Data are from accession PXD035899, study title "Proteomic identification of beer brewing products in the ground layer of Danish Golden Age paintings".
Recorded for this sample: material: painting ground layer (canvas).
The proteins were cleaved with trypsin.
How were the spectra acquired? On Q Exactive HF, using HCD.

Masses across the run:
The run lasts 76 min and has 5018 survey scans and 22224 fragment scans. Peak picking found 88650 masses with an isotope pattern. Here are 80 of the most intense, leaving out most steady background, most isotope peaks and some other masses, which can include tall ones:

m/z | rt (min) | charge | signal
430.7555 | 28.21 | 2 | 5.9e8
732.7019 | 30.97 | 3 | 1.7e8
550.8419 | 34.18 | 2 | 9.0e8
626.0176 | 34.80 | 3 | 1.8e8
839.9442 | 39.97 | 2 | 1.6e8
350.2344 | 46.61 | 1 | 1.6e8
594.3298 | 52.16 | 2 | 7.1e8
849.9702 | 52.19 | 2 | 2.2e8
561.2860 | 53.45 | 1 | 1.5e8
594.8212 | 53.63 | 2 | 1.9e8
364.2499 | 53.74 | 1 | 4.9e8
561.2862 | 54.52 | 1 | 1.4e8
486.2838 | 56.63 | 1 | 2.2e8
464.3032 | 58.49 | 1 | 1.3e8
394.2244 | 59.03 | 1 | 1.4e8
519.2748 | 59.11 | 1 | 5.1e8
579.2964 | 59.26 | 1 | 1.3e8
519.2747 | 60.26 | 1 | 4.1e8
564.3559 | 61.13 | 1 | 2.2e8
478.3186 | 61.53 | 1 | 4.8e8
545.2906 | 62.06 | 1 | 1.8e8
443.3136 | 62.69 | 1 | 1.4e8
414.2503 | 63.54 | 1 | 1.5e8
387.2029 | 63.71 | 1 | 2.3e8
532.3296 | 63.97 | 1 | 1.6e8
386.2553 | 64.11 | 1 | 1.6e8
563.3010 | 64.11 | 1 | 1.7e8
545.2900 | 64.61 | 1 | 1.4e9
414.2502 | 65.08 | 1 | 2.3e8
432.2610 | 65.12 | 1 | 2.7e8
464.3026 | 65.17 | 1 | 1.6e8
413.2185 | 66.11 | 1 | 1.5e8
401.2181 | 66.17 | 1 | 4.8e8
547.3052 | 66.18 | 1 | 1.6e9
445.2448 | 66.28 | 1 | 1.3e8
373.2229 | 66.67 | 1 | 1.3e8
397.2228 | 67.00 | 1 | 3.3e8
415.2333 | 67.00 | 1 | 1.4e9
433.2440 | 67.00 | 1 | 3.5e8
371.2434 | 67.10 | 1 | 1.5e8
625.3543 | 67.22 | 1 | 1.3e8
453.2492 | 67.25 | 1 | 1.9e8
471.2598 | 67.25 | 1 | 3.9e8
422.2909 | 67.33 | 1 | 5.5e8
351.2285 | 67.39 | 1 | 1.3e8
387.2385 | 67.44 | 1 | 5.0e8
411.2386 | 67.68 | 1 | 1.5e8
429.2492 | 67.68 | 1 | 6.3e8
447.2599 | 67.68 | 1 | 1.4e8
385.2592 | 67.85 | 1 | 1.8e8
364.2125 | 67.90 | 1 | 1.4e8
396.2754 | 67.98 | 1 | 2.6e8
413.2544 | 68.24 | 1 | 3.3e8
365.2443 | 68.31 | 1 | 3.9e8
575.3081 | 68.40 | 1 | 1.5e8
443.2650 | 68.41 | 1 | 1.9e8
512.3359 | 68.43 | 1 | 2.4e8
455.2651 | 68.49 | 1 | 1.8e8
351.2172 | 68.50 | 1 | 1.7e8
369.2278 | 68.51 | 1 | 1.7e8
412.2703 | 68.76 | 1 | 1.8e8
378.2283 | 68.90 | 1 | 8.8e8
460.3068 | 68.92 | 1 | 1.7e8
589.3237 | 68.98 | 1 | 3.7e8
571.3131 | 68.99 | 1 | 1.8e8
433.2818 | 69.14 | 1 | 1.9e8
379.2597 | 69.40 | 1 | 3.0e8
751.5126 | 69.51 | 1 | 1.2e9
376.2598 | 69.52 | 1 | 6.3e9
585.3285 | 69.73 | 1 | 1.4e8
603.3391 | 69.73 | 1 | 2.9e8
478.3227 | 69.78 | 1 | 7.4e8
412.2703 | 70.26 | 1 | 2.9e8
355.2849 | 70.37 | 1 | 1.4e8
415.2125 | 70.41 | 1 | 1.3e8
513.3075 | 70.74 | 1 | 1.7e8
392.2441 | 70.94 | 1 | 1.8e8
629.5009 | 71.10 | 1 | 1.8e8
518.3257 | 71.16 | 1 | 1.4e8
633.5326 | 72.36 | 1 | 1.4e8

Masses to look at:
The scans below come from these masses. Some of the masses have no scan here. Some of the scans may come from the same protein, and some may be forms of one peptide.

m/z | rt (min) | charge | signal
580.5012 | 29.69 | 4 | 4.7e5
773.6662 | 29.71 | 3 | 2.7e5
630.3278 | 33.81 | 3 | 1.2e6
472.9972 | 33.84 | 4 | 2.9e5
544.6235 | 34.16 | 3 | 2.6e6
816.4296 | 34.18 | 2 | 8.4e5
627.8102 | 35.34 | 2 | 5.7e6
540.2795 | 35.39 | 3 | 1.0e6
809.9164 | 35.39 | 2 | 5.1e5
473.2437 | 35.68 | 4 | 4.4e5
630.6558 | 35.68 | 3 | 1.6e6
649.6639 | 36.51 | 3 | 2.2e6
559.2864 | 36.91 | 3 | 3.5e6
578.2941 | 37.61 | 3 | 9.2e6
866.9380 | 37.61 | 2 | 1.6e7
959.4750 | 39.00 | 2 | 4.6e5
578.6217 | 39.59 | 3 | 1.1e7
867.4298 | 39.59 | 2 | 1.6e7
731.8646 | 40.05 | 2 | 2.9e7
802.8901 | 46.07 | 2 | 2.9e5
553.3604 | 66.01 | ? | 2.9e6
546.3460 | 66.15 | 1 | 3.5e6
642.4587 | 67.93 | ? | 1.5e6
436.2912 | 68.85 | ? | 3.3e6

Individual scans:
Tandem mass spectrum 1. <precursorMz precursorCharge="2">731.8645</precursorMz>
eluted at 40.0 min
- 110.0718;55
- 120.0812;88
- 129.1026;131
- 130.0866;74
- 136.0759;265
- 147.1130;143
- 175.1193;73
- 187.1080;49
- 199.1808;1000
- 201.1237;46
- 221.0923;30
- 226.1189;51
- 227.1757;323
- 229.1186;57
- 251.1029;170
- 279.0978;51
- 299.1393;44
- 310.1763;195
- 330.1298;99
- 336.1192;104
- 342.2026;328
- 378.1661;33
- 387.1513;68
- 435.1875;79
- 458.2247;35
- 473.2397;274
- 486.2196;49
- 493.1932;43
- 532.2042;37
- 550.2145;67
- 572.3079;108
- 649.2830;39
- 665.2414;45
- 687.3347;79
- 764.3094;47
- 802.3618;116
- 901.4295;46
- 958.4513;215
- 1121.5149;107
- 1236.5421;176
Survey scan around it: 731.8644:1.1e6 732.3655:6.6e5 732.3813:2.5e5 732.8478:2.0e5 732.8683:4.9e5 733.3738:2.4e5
Assigned peaks:
129.10: y1-H2O
130.09: y1-NH3
136.08: Y immonium
147.11: y1
199.18: a2
201.12: internal-LN[+0.9840]-CO
221.09: internal-YG
227.18: b2
229.12: internal-LN[+0.9840]
251.10: internal-N[+0.9840]Y-CO
279.10: internal-N[+0.9840]Y
310.18: y2
330.13: internal-VDD
336.12: internal-N[+0.9840]YG
342.20: b3
378.17: internal-DVY
387.15: internal-GVDD
435.19: internal-N[+0.9840]YGV
473.24: y3
493.19: internal-DDVY
572.31: y4
687.33: y5
802.36: y6
901.43: y7
958.45: y8
1121.51: y9
1236.54: y10
Best match: LLN[+0.9840]YGVDDVYYK
Estimated confidence: 99%

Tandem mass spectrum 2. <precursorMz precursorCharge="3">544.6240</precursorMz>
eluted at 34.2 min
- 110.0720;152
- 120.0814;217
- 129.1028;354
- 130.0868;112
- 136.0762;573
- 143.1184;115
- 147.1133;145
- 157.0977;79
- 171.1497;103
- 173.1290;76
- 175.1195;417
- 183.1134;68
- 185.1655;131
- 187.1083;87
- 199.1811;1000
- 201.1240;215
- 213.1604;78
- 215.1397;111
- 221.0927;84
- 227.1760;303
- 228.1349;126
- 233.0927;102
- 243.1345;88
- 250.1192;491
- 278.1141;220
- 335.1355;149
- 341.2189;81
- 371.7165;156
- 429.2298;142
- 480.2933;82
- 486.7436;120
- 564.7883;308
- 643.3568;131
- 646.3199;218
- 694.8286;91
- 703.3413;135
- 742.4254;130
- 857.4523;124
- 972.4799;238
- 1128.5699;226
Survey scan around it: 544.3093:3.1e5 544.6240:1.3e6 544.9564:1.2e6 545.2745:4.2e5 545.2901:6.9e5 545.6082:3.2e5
Assigned peaks:
129.10: internal-GV-CO
136.08: Y immonium
157.10: internal-GV
175.12: y1
199.18: a2
221.09: internal-YG
227.18: b2
228.13: internal-LN
250.12: internal-NY-CO
278.11: internal-NY
335.14: internal-NYG
341.22: b3
371.72: y5²⁺
429.23: y6²⁺
480.29: y3
486.74: y7²⁺
564.79: y9²⁺
643.36: y4
646.32: y10²⁺
694.83: y11-NH3²⁺
703.34: y11²⁺
742.43: y5
857.45: y6
972.48: y7
1128.57: y9
Best match: LLNYGVDDVYYK[+14.0157]R
Estimated confidence: 90%

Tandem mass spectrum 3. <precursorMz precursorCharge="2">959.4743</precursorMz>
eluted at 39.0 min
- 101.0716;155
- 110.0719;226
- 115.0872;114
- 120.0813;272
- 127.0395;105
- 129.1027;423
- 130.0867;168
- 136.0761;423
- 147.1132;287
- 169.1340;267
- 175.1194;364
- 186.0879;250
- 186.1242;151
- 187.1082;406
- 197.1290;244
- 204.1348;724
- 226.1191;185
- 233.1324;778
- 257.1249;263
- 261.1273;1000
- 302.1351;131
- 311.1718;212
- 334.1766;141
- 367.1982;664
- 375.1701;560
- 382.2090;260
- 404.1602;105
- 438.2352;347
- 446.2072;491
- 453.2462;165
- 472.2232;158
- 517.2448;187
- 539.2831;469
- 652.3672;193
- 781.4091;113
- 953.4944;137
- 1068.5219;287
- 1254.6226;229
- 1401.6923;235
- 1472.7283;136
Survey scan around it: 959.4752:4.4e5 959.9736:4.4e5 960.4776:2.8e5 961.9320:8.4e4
Assigned peaks:
120.08: F immonium
129.10: y1-H2O
130.09: y1-NH3
136.08: Y immonium
147.11: y1
186.09: internal-NA
186.12: y2-H2O
187.11: y2-NH3
197.13: b2-CH4SO
204.13: y2
233.13: a2
257.12: internal-NAA
261.13: b2
302.14: internal-K[+58.0055]D
311.17: b3-CH4SO
334.18: internal-FK[+58.0055]
367.20: y3
375.17: b3
382.21: b4-CH4SO
438.24: y4
446.21: b4
453.25: b5-CH4SO
517.24: b5
539.28: y5
652.37: y6
781.41: y7
953.49: y9
1068.52: y10
1254.62: y11
1401.69: y12
1472.73: y13
Best match: M[+15.9949]LNAAFK[+58.0055]DTAEITAYGK
Estimated confidence: 75%
Also possible: another sequence or form (prob. 25%)

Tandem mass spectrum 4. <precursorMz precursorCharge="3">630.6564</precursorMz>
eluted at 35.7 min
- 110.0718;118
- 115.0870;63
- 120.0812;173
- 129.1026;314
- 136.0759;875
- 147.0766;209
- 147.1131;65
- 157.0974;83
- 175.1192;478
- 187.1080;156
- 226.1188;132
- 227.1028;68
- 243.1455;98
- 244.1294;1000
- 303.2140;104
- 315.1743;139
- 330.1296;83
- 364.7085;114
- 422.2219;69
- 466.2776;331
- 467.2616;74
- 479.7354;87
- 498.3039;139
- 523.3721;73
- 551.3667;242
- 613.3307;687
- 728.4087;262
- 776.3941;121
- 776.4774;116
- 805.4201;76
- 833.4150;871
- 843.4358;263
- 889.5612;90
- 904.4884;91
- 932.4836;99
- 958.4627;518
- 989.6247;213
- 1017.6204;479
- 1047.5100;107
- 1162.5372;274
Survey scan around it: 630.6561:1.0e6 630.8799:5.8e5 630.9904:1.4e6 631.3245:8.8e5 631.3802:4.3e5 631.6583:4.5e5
Assigned peaks:
129.10: internal-GV-CO
136.08: Y immonium
157.10: internal-GV
175.12: y1
303.21: y2
315.17: y4²⁺
330.13: internal-VDD
364.71: y5²⁺
422.22: y6²⁺
466.28: y3
479.74: y7²⁺
498.30: b4
613.33: b5
728.41: y5
776.39: b6
805.42: a7
833.42: b7
843.44: y6
904.49: a8
932.48: b8
958.46: y7
1047.51: b9
1162.54: b10
Best match: DRLLN[+0.9840]YGVDDVYYKR
Estimated confidence: 99%

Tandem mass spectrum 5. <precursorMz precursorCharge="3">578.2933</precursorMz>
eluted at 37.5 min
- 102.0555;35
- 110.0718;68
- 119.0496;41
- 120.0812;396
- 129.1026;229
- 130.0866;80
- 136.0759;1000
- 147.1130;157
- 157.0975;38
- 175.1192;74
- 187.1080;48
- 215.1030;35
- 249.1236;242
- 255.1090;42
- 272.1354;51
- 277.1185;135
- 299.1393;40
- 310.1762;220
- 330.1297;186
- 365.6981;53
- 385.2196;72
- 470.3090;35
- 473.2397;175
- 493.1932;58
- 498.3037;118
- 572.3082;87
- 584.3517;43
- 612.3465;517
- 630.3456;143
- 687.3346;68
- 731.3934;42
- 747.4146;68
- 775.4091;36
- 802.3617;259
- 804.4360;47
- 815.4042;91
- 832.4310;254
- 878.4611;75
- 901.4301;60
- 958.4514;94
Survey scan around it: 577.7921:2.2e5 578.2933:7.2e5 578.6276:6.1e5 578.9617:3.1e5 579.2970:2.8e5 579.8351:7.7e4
Against scan 1, this peptide measures about 270.14 Da heavier. The peaks in common include that scan's y1, y2, y3, y4, y5, y6, y7 and y8. Shifted by that mass: scan 1's b3 to 612.35 (b5 here).
Assigned peaks:
129.10: y1-H2O
130.09: y1-NH3
136.08: Y immonium
147.11: y1
157.10: internal-GV
187.11: internal-VD-CO
215.10: internal-VD
255.11: b2-NH3
272.14: b2
310.18: y2
330.13: internal-VDD
385.22: b3
470.31: a4
473.24: y3
493.19: internal-DDVY
498.30: b4
572.31: y4
584.35: a5
612.35: b5
687.33: y5
747.41: a6
775.41: b6
802.36: y6
804.44: a7
815.40: b7-NH3
832.43: b7
901.43: y7
958.45: y8
Best match: DRLLNYGVDDVYYK
Estimated confidence: 99%

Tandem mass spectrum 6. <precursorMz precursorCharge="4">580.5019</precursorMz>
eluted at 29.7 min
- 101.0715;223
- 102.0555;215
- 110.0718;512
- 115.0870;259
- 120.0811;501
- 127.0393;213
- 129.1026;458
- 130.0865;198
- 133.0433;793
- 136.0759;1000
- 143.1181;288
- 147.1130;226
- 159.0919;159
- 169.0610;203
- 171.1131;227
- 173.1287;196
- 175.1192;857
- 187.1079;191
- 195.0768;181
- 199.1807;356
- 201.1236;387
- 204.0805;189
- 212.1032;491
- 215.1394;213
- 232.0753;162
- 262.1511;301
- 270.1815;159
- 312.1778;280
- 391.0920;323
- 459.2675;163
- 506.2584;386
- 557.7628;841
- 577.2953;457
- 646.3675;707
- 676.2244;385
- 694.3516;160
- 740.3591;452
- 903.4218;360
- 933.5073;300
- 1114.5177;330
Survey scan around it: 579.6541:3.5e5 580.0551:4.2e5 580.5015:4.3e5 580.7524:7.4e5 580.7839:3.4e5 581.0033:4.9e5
Assigned peaks:
110.07: H immonium
133.04: a1
136.08: Y immonium
143.12: internal-GL-CO
171.11: internal-GL
175.12: y1
204.08: internal-C[+57.0215]A-CO
212.10: internal-NP
232.08: internal-C[+57.0215]A
312.18: y2
391.09: b3
506.26: y4
557.76: y9²⁺
577.30: y5
676.22: b6
740.36: y6
903.42: y7
1114.52: y9
Best match: C[+57.0215]DDIDGLC[+57.0215]AANPNYYAGHHR
Estimated confidence: 90%

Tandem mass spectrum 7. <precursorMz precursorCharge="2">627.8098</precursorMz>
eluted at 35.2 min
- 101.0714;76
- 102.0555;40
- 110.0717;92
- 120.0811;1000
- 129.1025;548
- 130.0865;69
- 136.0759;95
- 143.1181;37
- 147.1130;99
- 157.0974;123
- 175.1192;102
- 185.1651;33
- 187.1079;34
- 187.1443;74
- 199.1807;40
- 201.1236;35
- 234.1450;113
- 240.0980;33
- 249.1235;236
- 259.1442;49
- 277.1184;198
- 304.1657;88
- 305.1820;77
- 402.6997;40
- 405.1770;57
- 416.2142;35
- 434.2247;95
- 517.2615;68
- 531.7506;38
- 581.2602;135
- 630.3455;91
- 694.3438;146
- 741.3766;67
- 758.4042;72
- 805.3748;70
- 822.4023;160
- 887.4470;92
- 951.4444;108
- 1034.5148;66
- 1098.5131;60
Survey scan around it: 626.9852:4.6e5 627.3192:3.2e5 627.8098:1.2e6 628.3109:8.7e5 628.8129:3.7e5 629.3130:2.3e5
Assigned peaks:
101.07: Q immonium
102.06: E immonium
120.08: F immonium
129.10: a2
130.09: y1-NH3
147.11: y1
157.10: b2
234.15: y2
249.12: internal-FE-CO
277.12: internal-FE
304.17: b3
305.18: y3
402.70: y7-H2O²⁺
405.18: internal-FEQ
416.21: y4-H2O
434.22: y4
517.26: y5-CH4SO
581.26: y5
630.35: y6-CH4SO
694.34: y6
758.40: y7-CH4SO
805.37: y7-NH3
822.40: y7
887.45: y8-CH4SO
951.44: y8
1034.51: y9-CH4SO
1098.51: y9
Best match: GVFEQLM[+15.9949]EASK
Estimated confidence: 99%

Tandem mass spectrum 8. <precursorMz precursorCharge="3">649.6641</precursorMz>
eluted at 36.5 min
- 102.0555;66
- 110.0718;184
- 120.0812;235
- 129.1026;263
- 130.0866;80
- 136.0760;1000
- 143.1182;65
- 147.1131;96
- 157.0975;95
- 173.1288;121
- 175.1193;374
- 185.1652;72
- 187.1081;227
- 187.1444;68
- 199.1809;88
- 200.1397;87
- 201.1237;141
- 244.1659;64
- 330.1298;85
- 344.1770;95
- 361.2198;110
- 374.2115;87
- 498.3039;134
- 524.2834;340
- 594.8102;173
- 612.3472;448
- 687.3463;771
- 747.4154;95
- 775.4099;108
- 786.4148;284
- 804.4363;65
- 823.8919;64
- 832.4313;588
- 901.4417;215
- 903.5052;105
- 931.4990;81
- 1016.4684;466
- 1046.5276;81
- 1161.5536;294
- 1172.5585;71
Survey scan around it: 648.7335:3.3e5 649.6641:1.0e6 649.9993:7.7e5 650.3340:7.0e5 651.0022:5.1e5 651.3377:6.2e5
Compared with scan 5, the neutral mass is about 214.11 Da heavier. Shared peaks include scan 5's b4, b5, b6 and b7. Moved by the same mass: that scan's y1 to 361.22 (y2 here), y2 to 524.28 (y3 here), y3 to 687.35 (y4 here), y4 to 786.41 (y5 here), y5 to 901.44 (y6 here).
Assigned peaks:
129.10: internal-GV-CO
136.08: Y immonium
157.10: internal-GV
175.12: y1
330.13: internal-VDD
344.18: y4²⁺
361.22: y2
498.30: b4
524.28: y3
612.35: b5
687.35: y4
747.42: a6
775.41: b6
786.41: y5
804.44: a7
832.43: b7
901.44: y6
903.51: a8
931.50: b8
1016.47: y7
1046.53: b9
1161.55: b10
1172.56: y9
Best match: DRLLNYGVDDVYYK[+58.0055]R
Estimated confidence: 75%
Also possible: another sequence or form (prob. 25%)

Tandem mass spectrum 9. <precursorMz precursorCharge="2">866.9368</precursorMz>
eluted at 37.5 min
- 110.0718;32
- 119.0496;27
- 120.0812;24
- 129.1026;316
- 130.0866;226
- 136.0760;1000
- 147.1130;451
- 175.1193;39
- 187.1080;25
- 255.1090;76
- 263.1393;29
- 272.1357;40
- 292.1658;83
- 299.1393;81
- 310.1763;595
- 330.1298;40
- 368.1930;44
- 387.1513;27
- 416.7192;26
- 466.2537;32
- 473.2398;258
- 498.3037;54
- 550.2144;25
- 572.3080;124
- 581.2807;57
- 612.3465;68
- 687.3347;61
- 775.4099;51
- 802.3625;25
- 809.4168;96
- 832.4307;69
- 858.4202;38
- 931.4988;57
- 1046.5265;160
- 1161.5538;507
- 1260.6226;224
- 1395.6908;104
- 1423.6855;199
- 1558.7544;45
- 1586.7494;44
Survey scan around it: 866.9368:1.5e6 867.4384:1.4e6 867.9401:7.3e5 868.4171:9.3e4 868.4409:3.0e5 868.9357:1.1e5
Same neutral mass as scan 5, in a different charge state and at about the same time. The peaks in common include that scan's b6, b7, y1, y2, y3, y4, y5 and y6.
Assigned peaks:
129.10: y1-H2O
130.09: y1-NH3
136.08: Y immonium
147.11: y1
255.11: b2-NH3
263.14: internal-VY
272.14: b2
292.17: y2-H2O
310.18: y2
330.13: internal-VDD
368.19: b3-NH3
387.15: internal-GVDD
416.72: b7²⁺
466.25: b8²⁺
473.24: y3
498.30: b4
572.31: y4
581.28: b10²⁺
612.35: b5
687.33: y5
775.41: b6
802.36: y6
809.42: y13²⁺
832.43: b7
858.42: precursor-NH3²⁺
931.50: b8
1046.53: b9
1161.55: b10
1260.62: b11
1395.69: a12
1423.69: b12
1558.75: a13
1586.75: b13
Best match: DRLLNYGVDDVYYK
Estimated confidence: 99%

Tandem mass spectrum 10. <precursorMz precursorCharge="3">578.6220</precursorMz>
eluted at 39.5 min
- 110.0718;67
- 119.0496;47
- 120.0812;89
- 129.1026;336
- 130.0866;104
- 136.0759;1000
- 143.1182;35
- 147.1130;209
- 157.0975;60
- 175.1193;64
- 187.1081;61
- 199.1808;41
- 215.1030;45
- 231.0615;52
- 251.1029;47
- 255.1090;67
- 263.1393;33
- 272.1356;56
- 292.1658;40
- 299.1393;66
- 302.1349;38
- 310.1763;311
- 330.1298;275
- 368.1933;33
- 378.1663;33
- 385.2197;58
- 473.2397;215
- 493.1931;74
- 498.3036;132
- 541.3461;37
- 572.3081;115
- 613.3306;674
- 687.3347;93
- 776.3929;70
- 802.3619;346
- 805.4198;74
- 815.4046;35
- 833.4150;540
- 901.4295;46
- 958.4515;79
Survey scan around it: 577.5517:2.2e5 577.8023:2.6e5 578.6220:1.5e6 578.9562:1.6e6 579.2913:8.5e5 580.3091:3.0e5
Compared with scan 9, this peptide measures about 0.99 Da heavier. Shared peaks include scan 9's b2, b4, y1, y2, y3, y4, y5 and y6. Shifted by that mass: scan 9's b5 to 613.33, b6 to 776.39, b7 to 833.42.
Assigned peaks:
129.10: y1-H2O
130.09: y1-NH3
136.08: Y immonium
147.11: y1
157.10: internal-GV
187.11: internal-VD-CO
215.10: internal-VD
231.06: internal-DD
255.11: b2-NH3
263.14: internal-VY
272.14: b2
292.17: y2-H2O
310.18: y2
330.13: internal-VDD
368.19: b3-NH3
378.17: internal-DVY
385.22: b3
473.24: y3
493.19: internal-DDVY
498.30: b4
572.31: y4
613.33: b5
687.33: y5
776.39: b6
802.36: y6
805.42: a7
815.40: b7-H2O
833.42: b7
901.43: y7
958.45: y8
Best match: DRLLN[+0.9840]YGVDDVYYK
Estimated confidence: 99%

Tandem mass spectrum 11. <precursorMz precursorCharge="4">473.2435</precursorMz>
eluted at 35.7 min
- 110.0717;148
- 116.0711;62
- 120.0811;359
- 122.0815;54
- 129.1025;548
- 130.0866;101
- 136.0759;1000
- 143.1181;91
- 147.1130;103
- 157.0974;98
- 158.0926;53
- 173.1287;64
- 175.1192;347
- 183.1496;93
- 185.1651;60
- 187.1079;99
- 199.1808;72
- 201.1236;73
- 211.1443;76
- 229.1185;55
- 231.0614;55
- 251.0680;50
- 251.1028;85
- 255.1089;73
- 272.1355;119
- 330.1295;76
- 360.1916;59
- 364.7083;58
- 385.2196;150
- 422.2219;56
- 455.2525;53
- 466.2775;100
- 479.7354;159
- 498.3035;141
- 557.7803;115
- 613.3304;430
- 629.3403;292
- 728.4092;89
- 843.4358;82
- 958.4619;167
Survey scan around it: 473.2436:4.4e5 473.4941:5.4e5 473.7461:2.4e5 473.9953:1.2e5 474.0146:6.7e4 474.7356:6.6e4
Same neutral mass as scan 4, in a different charge state and at about the same time. The peaks in common include scan 4's y1, y3, y5, y5²⁺, y6, y6²⁺, y7 and y7²⁺.
Assigned peaks:
129.10: internal-GV-CO
136.08: Y immonium
157.10: internal-GV
158.09: y1-NH3
175.12: y1
201.12: internal-LN[+0.9840]-CO
229.12: internal-LN[+0.9840]
231.06: internal-DD
255.11: b2-NH3
272.14: b2
330.13: internal-VDD
364.71: y5²⁺
385.22: b3
422.22: y6²⁺
466.28: y3
479.74: y7²⁺
498.30: b4
557.78: y9²⁺
613.33: b5
629.34: y4
728.41: y5
843.44: y6
958.46: y7
Best match: DRLLN[+0.9840]YGVDDVYYKR
Estimated confidence: 99%

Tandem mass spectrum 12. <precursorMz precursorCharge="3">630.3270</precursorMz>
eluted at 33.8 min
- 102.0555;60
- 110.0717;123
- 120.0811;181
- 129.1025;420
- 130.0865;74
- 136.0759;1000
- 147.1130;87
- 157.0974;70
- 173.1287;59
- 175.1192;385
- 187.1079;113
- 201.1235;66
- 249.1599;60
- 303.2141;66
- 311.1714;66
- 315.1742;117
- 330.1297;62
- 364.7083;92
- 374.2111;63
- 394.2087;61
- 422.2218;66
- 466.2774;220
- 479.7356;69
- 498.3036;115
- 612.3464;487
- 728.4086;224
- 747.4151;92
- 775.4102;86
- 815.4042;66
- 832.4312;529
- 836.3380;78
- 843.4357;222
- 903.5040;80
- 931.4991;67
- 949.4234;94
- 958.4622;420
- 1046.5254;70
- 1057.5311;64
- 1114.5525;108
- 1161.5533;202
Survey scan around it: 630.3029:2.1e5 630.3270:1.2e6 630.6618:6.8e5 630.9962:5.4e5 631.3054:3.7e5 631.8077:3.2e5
Compared with scan 11, the neutral mass is about 0.99 Da lighter. Shared peaks include scan 11's y1, y3, y5, y5²⁺, y6, y6²⁺, y7 and y7²⁺. Moved by the same mass: that scan's b5 to 612.35.
Assigned peaks:
129.10: internal-GV-CO
136.08: Y immonium
157.10: internal-GV
175.12: y1
303.21: y2
315.17: y4²⁺
330.13: internal-VDD
364.71: y5²⁺
422.22: y6²⁺
466.28: y3
479.74: y7²⁺
498.30: b4
612.35: b5
728.41: y5
747.42: a6
775.41: b6
815.40: b7-NH3
832.43: b7
843.44: y6
903.50: a8
931.50: b8
958.46: y7
1046.53: b9
1057.53: y8
1114.55: y9
1161.55: b10
Best match: DRLLNYGVDDVYYKR
Estimated confidence: 99%

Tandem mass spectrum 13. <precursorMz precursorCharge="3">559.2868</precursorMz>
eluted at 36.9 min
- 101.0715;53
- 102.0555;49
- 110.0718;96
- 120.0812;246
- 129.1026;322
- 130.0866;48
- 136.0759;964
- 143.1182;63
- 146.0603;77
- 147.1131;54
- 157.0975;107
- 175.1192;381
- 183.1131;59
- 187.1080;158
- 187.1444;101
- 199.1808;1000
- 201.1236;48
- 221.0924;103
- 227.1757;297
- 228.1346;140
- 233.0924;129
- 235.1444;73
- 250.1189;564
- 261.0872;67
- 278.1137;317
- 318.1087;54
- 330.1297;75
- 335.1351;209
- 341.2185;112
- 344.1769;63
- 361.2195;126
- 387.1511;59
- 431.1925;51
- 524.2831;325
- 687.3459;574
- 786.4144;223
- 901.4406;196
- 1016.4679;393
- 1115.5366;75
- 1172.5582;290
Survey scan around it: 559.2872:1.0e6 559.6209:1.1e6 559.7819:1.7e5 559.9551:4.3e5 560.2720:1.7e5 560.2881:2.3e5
Relative to scan 2, the neutral mass is about 43.99 Da heavier. Recurring here: scan 2's b2, b3 and y1. Shifted by that mass: that scan's y3 to 524.28, y4 to 687.35, y5 to 786.41, y6 to 901.44, y7 to 1016.47.
Assigned peaks:
129.10: internal-GV-CO
136.08: Y immonium
157.10: internal-GV
175.12: y1
199.18: a2
221.09: internal-YG
227.18: b2
228.13: internal-LN
250.12: internal-NY-CO
278.11: internal-NY
330.13: internal-VDD
335.14: internal-NYG
341.22: b3
344.18: y4²⁺
361.22: y2
387.15: internal-GVDD
524.28: y3
687.35: y4
786.41: y5
901.44: y6
1016.47: y7
1115.54: y8
1172.56: y9
Best match: LLNYGVDDVYYK[+58.0055]R
Estimated confidence: 75%
Also possible: another sequence or form (prob. 25%)

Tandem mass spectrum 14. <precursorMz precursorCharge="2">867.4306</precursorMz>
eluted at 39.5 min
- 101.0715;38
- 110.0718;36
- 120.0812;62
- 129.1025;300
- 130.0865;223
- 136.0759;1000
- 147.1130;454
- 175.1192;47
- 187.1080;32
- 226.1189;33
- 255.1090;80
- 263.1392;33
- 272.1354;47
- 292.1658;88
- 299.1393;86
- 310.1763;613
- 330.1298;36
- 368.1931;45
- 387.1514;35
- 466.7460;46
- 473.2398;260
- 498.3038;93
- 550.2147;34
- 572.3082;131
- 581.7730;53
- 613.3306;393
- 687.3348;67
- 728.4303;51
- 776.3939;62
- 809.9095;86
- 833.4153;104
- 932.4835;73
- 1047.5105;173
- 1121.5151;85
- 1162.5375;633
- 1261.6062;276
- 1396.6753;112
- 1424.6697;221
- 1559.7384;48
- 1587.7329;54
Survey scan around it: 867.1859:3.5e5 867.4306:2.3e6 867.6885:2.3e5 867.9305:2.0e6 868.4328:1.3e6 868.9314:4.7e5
Same neutral mass as scan 10, at another charge and at about the same time. The peaks in common include scan 10's b5, b6, b7, y1, y2, y3, y4 and y5.
Assigned peaks:
129.10: y1-H2O
130.09: y1-NH3
136.08: Y immonium
147.11: y1
255.11: b2-NH3
263.14: internal-VY
272.14: b2
292.17: y2-H2O
310.18: y2
330.13: internal-VDD
368.19: b3-NH3
387.15: internal-GVDD
466.75: b8²⁺
473.24: y3
498.30: b4
572.31: y4
581.77: b10²⁺
613.33: b5
687.33: y5
776.39: b6
809.91: y13²⁺
833.42: b7
932.48: b8
1047.51: b9
1121.52: y9
1162.54: b10
1261.61: b11
1396.68: a12
1424.67: b12
1559.74: a13
1587.73: b13
Best match: DRLLN[+0.9840]YGVDDVYYK
Estimated confidence: 99%

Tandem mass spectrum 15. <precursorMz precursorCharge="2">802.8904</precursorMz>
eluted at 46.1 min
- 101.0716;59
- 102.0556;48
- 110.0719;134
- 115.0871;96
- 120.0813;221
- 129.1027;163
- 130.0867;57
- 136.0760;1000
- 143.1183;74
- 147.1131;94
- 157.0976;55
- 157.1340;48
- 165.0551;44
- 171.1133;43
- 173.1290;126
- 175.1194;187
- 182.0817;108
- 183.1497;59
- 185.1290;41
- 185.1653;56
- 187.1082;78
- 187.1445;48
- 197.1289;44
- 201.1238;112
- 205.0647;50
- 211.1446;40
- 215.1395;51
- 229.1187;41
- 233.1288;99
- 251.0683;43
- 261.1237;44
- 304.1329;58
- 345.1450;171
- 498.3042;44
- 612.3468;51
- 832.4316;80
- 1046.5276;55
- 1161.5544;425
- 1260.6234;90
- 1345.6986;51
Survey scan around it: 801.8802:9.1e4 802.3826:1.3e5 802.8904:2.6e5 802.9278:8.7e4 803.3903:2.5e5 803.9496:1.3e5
Against scan 5, this peptide measures about 128.09 Da lighter. Recurring here: scan 5's b4, b5 and b7. Shifted by that mass: scan 5's y2 to 182.08 (y1 here), y3 to 345.15 (y2 here).
Assigned peaks:
129.10: internal-GV-CO
136.08: Y immonium
157.10: internal-GV
182.08: y1
345.15: y2
498.30: b4
612.35: b5
832.43: b7
1046.53: b9
1161.55: b10
1260.62: b11
Best match: DRLLNYGVDDVYY
Estimated confidence: 99%

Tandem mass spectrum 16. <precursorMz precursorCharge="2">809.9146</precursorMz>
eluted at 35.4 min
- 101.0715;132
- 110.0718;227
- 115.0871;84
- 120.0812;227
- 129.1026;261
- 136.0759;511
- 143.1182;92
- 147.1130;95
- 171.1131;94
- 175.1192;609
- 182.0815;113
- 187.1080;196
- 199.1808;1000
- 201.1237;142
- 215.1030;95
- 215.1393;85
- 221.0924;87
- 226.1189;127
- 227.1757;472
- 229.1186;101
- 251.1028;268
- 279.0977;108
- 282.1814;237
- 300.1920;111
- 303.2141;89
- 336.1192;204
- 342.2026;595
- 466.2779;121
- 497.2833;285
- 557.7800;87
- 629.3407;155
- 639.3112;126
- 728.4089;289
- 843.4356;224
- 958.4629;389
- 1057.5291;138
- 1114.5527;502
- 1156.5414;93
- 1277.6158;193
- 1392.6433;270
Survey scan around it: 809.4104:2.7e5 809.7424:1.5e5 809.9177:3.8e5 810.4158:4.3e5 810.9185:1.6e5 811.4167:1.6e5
Compared with scan 1, the neutral mass is about 156.10 Da heavier. Recurring here: that scan's b2 and b3. Shifted by that mass: that scan's y1 to 303.21 (y2 here), y2 to 466.28 (y3 here), y3 to 629.34 (y4 here), y4 to 728.41 (y5 here), y5 to 843.44 (y6 here).
Assigned peaks:
136.08: Y immonium
175.12: y1
187.11: internal-VD-CO
199.18: a2
201.12: internal-LN[+0.9840]-CO
215.10: internal-VD
221.09: internal-YG
227.18: b2
229.12: internal-LN[+0.9840]
251.10: internal-N[+0.9840]Y-CO
279.10: internal-N[+0.9840]Y
303.21: y2
336.12: internal-N[+0.9840]YG
342.20: b3
466.28: y3
557.78: y9²⁺
629.34: y4
639.31: y10²⁺
728.41: y5
843.44: y6
958.46: y7
1057.53: y8
1114.55: y9
1277.62: y10
1392.64: y11
Best match: LLN[+0.9840]YGVDDVYYKR
Estimated confidence: 99%

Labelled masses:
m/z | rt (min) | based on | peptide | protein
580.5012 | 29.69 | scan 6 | C[+57.0215]DDIDGLC[+57.0215]AANPNYYAGHHR | ZPS1
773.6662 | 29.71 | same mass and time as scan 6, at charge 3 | C[+57.0215]DDIDGLC[+57.0215]AANPNYYAGHHR | ZPS1
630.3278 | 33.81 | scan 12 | DRLLNYGVDDVYYKR | ZPS1
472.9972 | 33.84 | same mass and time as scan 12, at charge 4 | DRLLNYGVDDVYYKR | ZPS1
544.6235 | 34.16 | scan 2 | LLNYGVDDVYYK[+14.0157]R | ZPS1
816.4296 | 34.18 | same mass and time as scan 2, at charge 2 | LLNYGVDDVYYK[+14.0157]R | ZPS1
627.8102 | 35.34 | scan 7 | GVFEQLM[+15.9949]EASK | ZPS1
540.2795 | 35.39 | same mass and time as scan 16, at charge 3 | LLN[+0.9840]YGVDDVYYKR | ZPS1
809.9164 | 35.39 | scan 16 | LLN[+0.9840]YGVDDVYYKR | ZPS1
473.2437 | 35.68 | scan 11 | DRLLN[+0.9840]YGVDDVYYKR | ZPS1
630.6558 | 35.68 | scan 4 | DRLLN[+0.9840]YGVDDVYYKR | ZPS1
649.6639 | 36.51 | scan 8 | DRLLNYGVDDVYYK[+58.0055]R (uncertain) | ZPS1, if the peptide is right
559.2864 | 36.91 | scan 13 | LLNYGVDDVYYK[+58.0055]R (uncertain) | ZPS1, if the peptide is right
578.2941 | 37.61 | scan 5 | DRLLNYGVDDVYYK | ZPS1
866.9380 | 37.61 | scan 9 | DRLLNYGVDDVYYK | ZPS1
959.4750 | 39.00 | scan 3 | M[+15.9949]LNAAFK[+58.0055]DTAEITAYGK (uncertain) | ZPS1, if the peptide is right
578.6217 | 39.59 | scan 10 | DRLLN[+0.9840]YGVDDVYYK | ZPS1
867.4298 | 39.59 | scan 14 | DRLLN[+0.9840]YGVDDVYYK | ZPS1
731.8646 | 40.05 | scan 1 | LLN[+0.9840]YGVDDVYYK | ZPS1
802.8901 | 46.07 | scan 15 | DRLLNYGVDDVYY | ZPS1
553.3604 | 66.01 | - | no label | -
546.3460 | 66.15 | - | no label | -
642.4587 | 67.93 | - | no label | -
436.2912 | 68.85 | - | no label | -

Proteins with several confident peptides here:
- Scans 1, 2, 4, 5, 6, 7, 9, 10, 11, 12, 14, 15 and 16: 7 peptides of Protein ZPS1 (ZPS1, Q12512, Saccharomyces cerevisiae). These scans cover residues 80-94, 106-116 and 123-142 of its 249 residues. Scans 3, 8 and 13 may belong here too.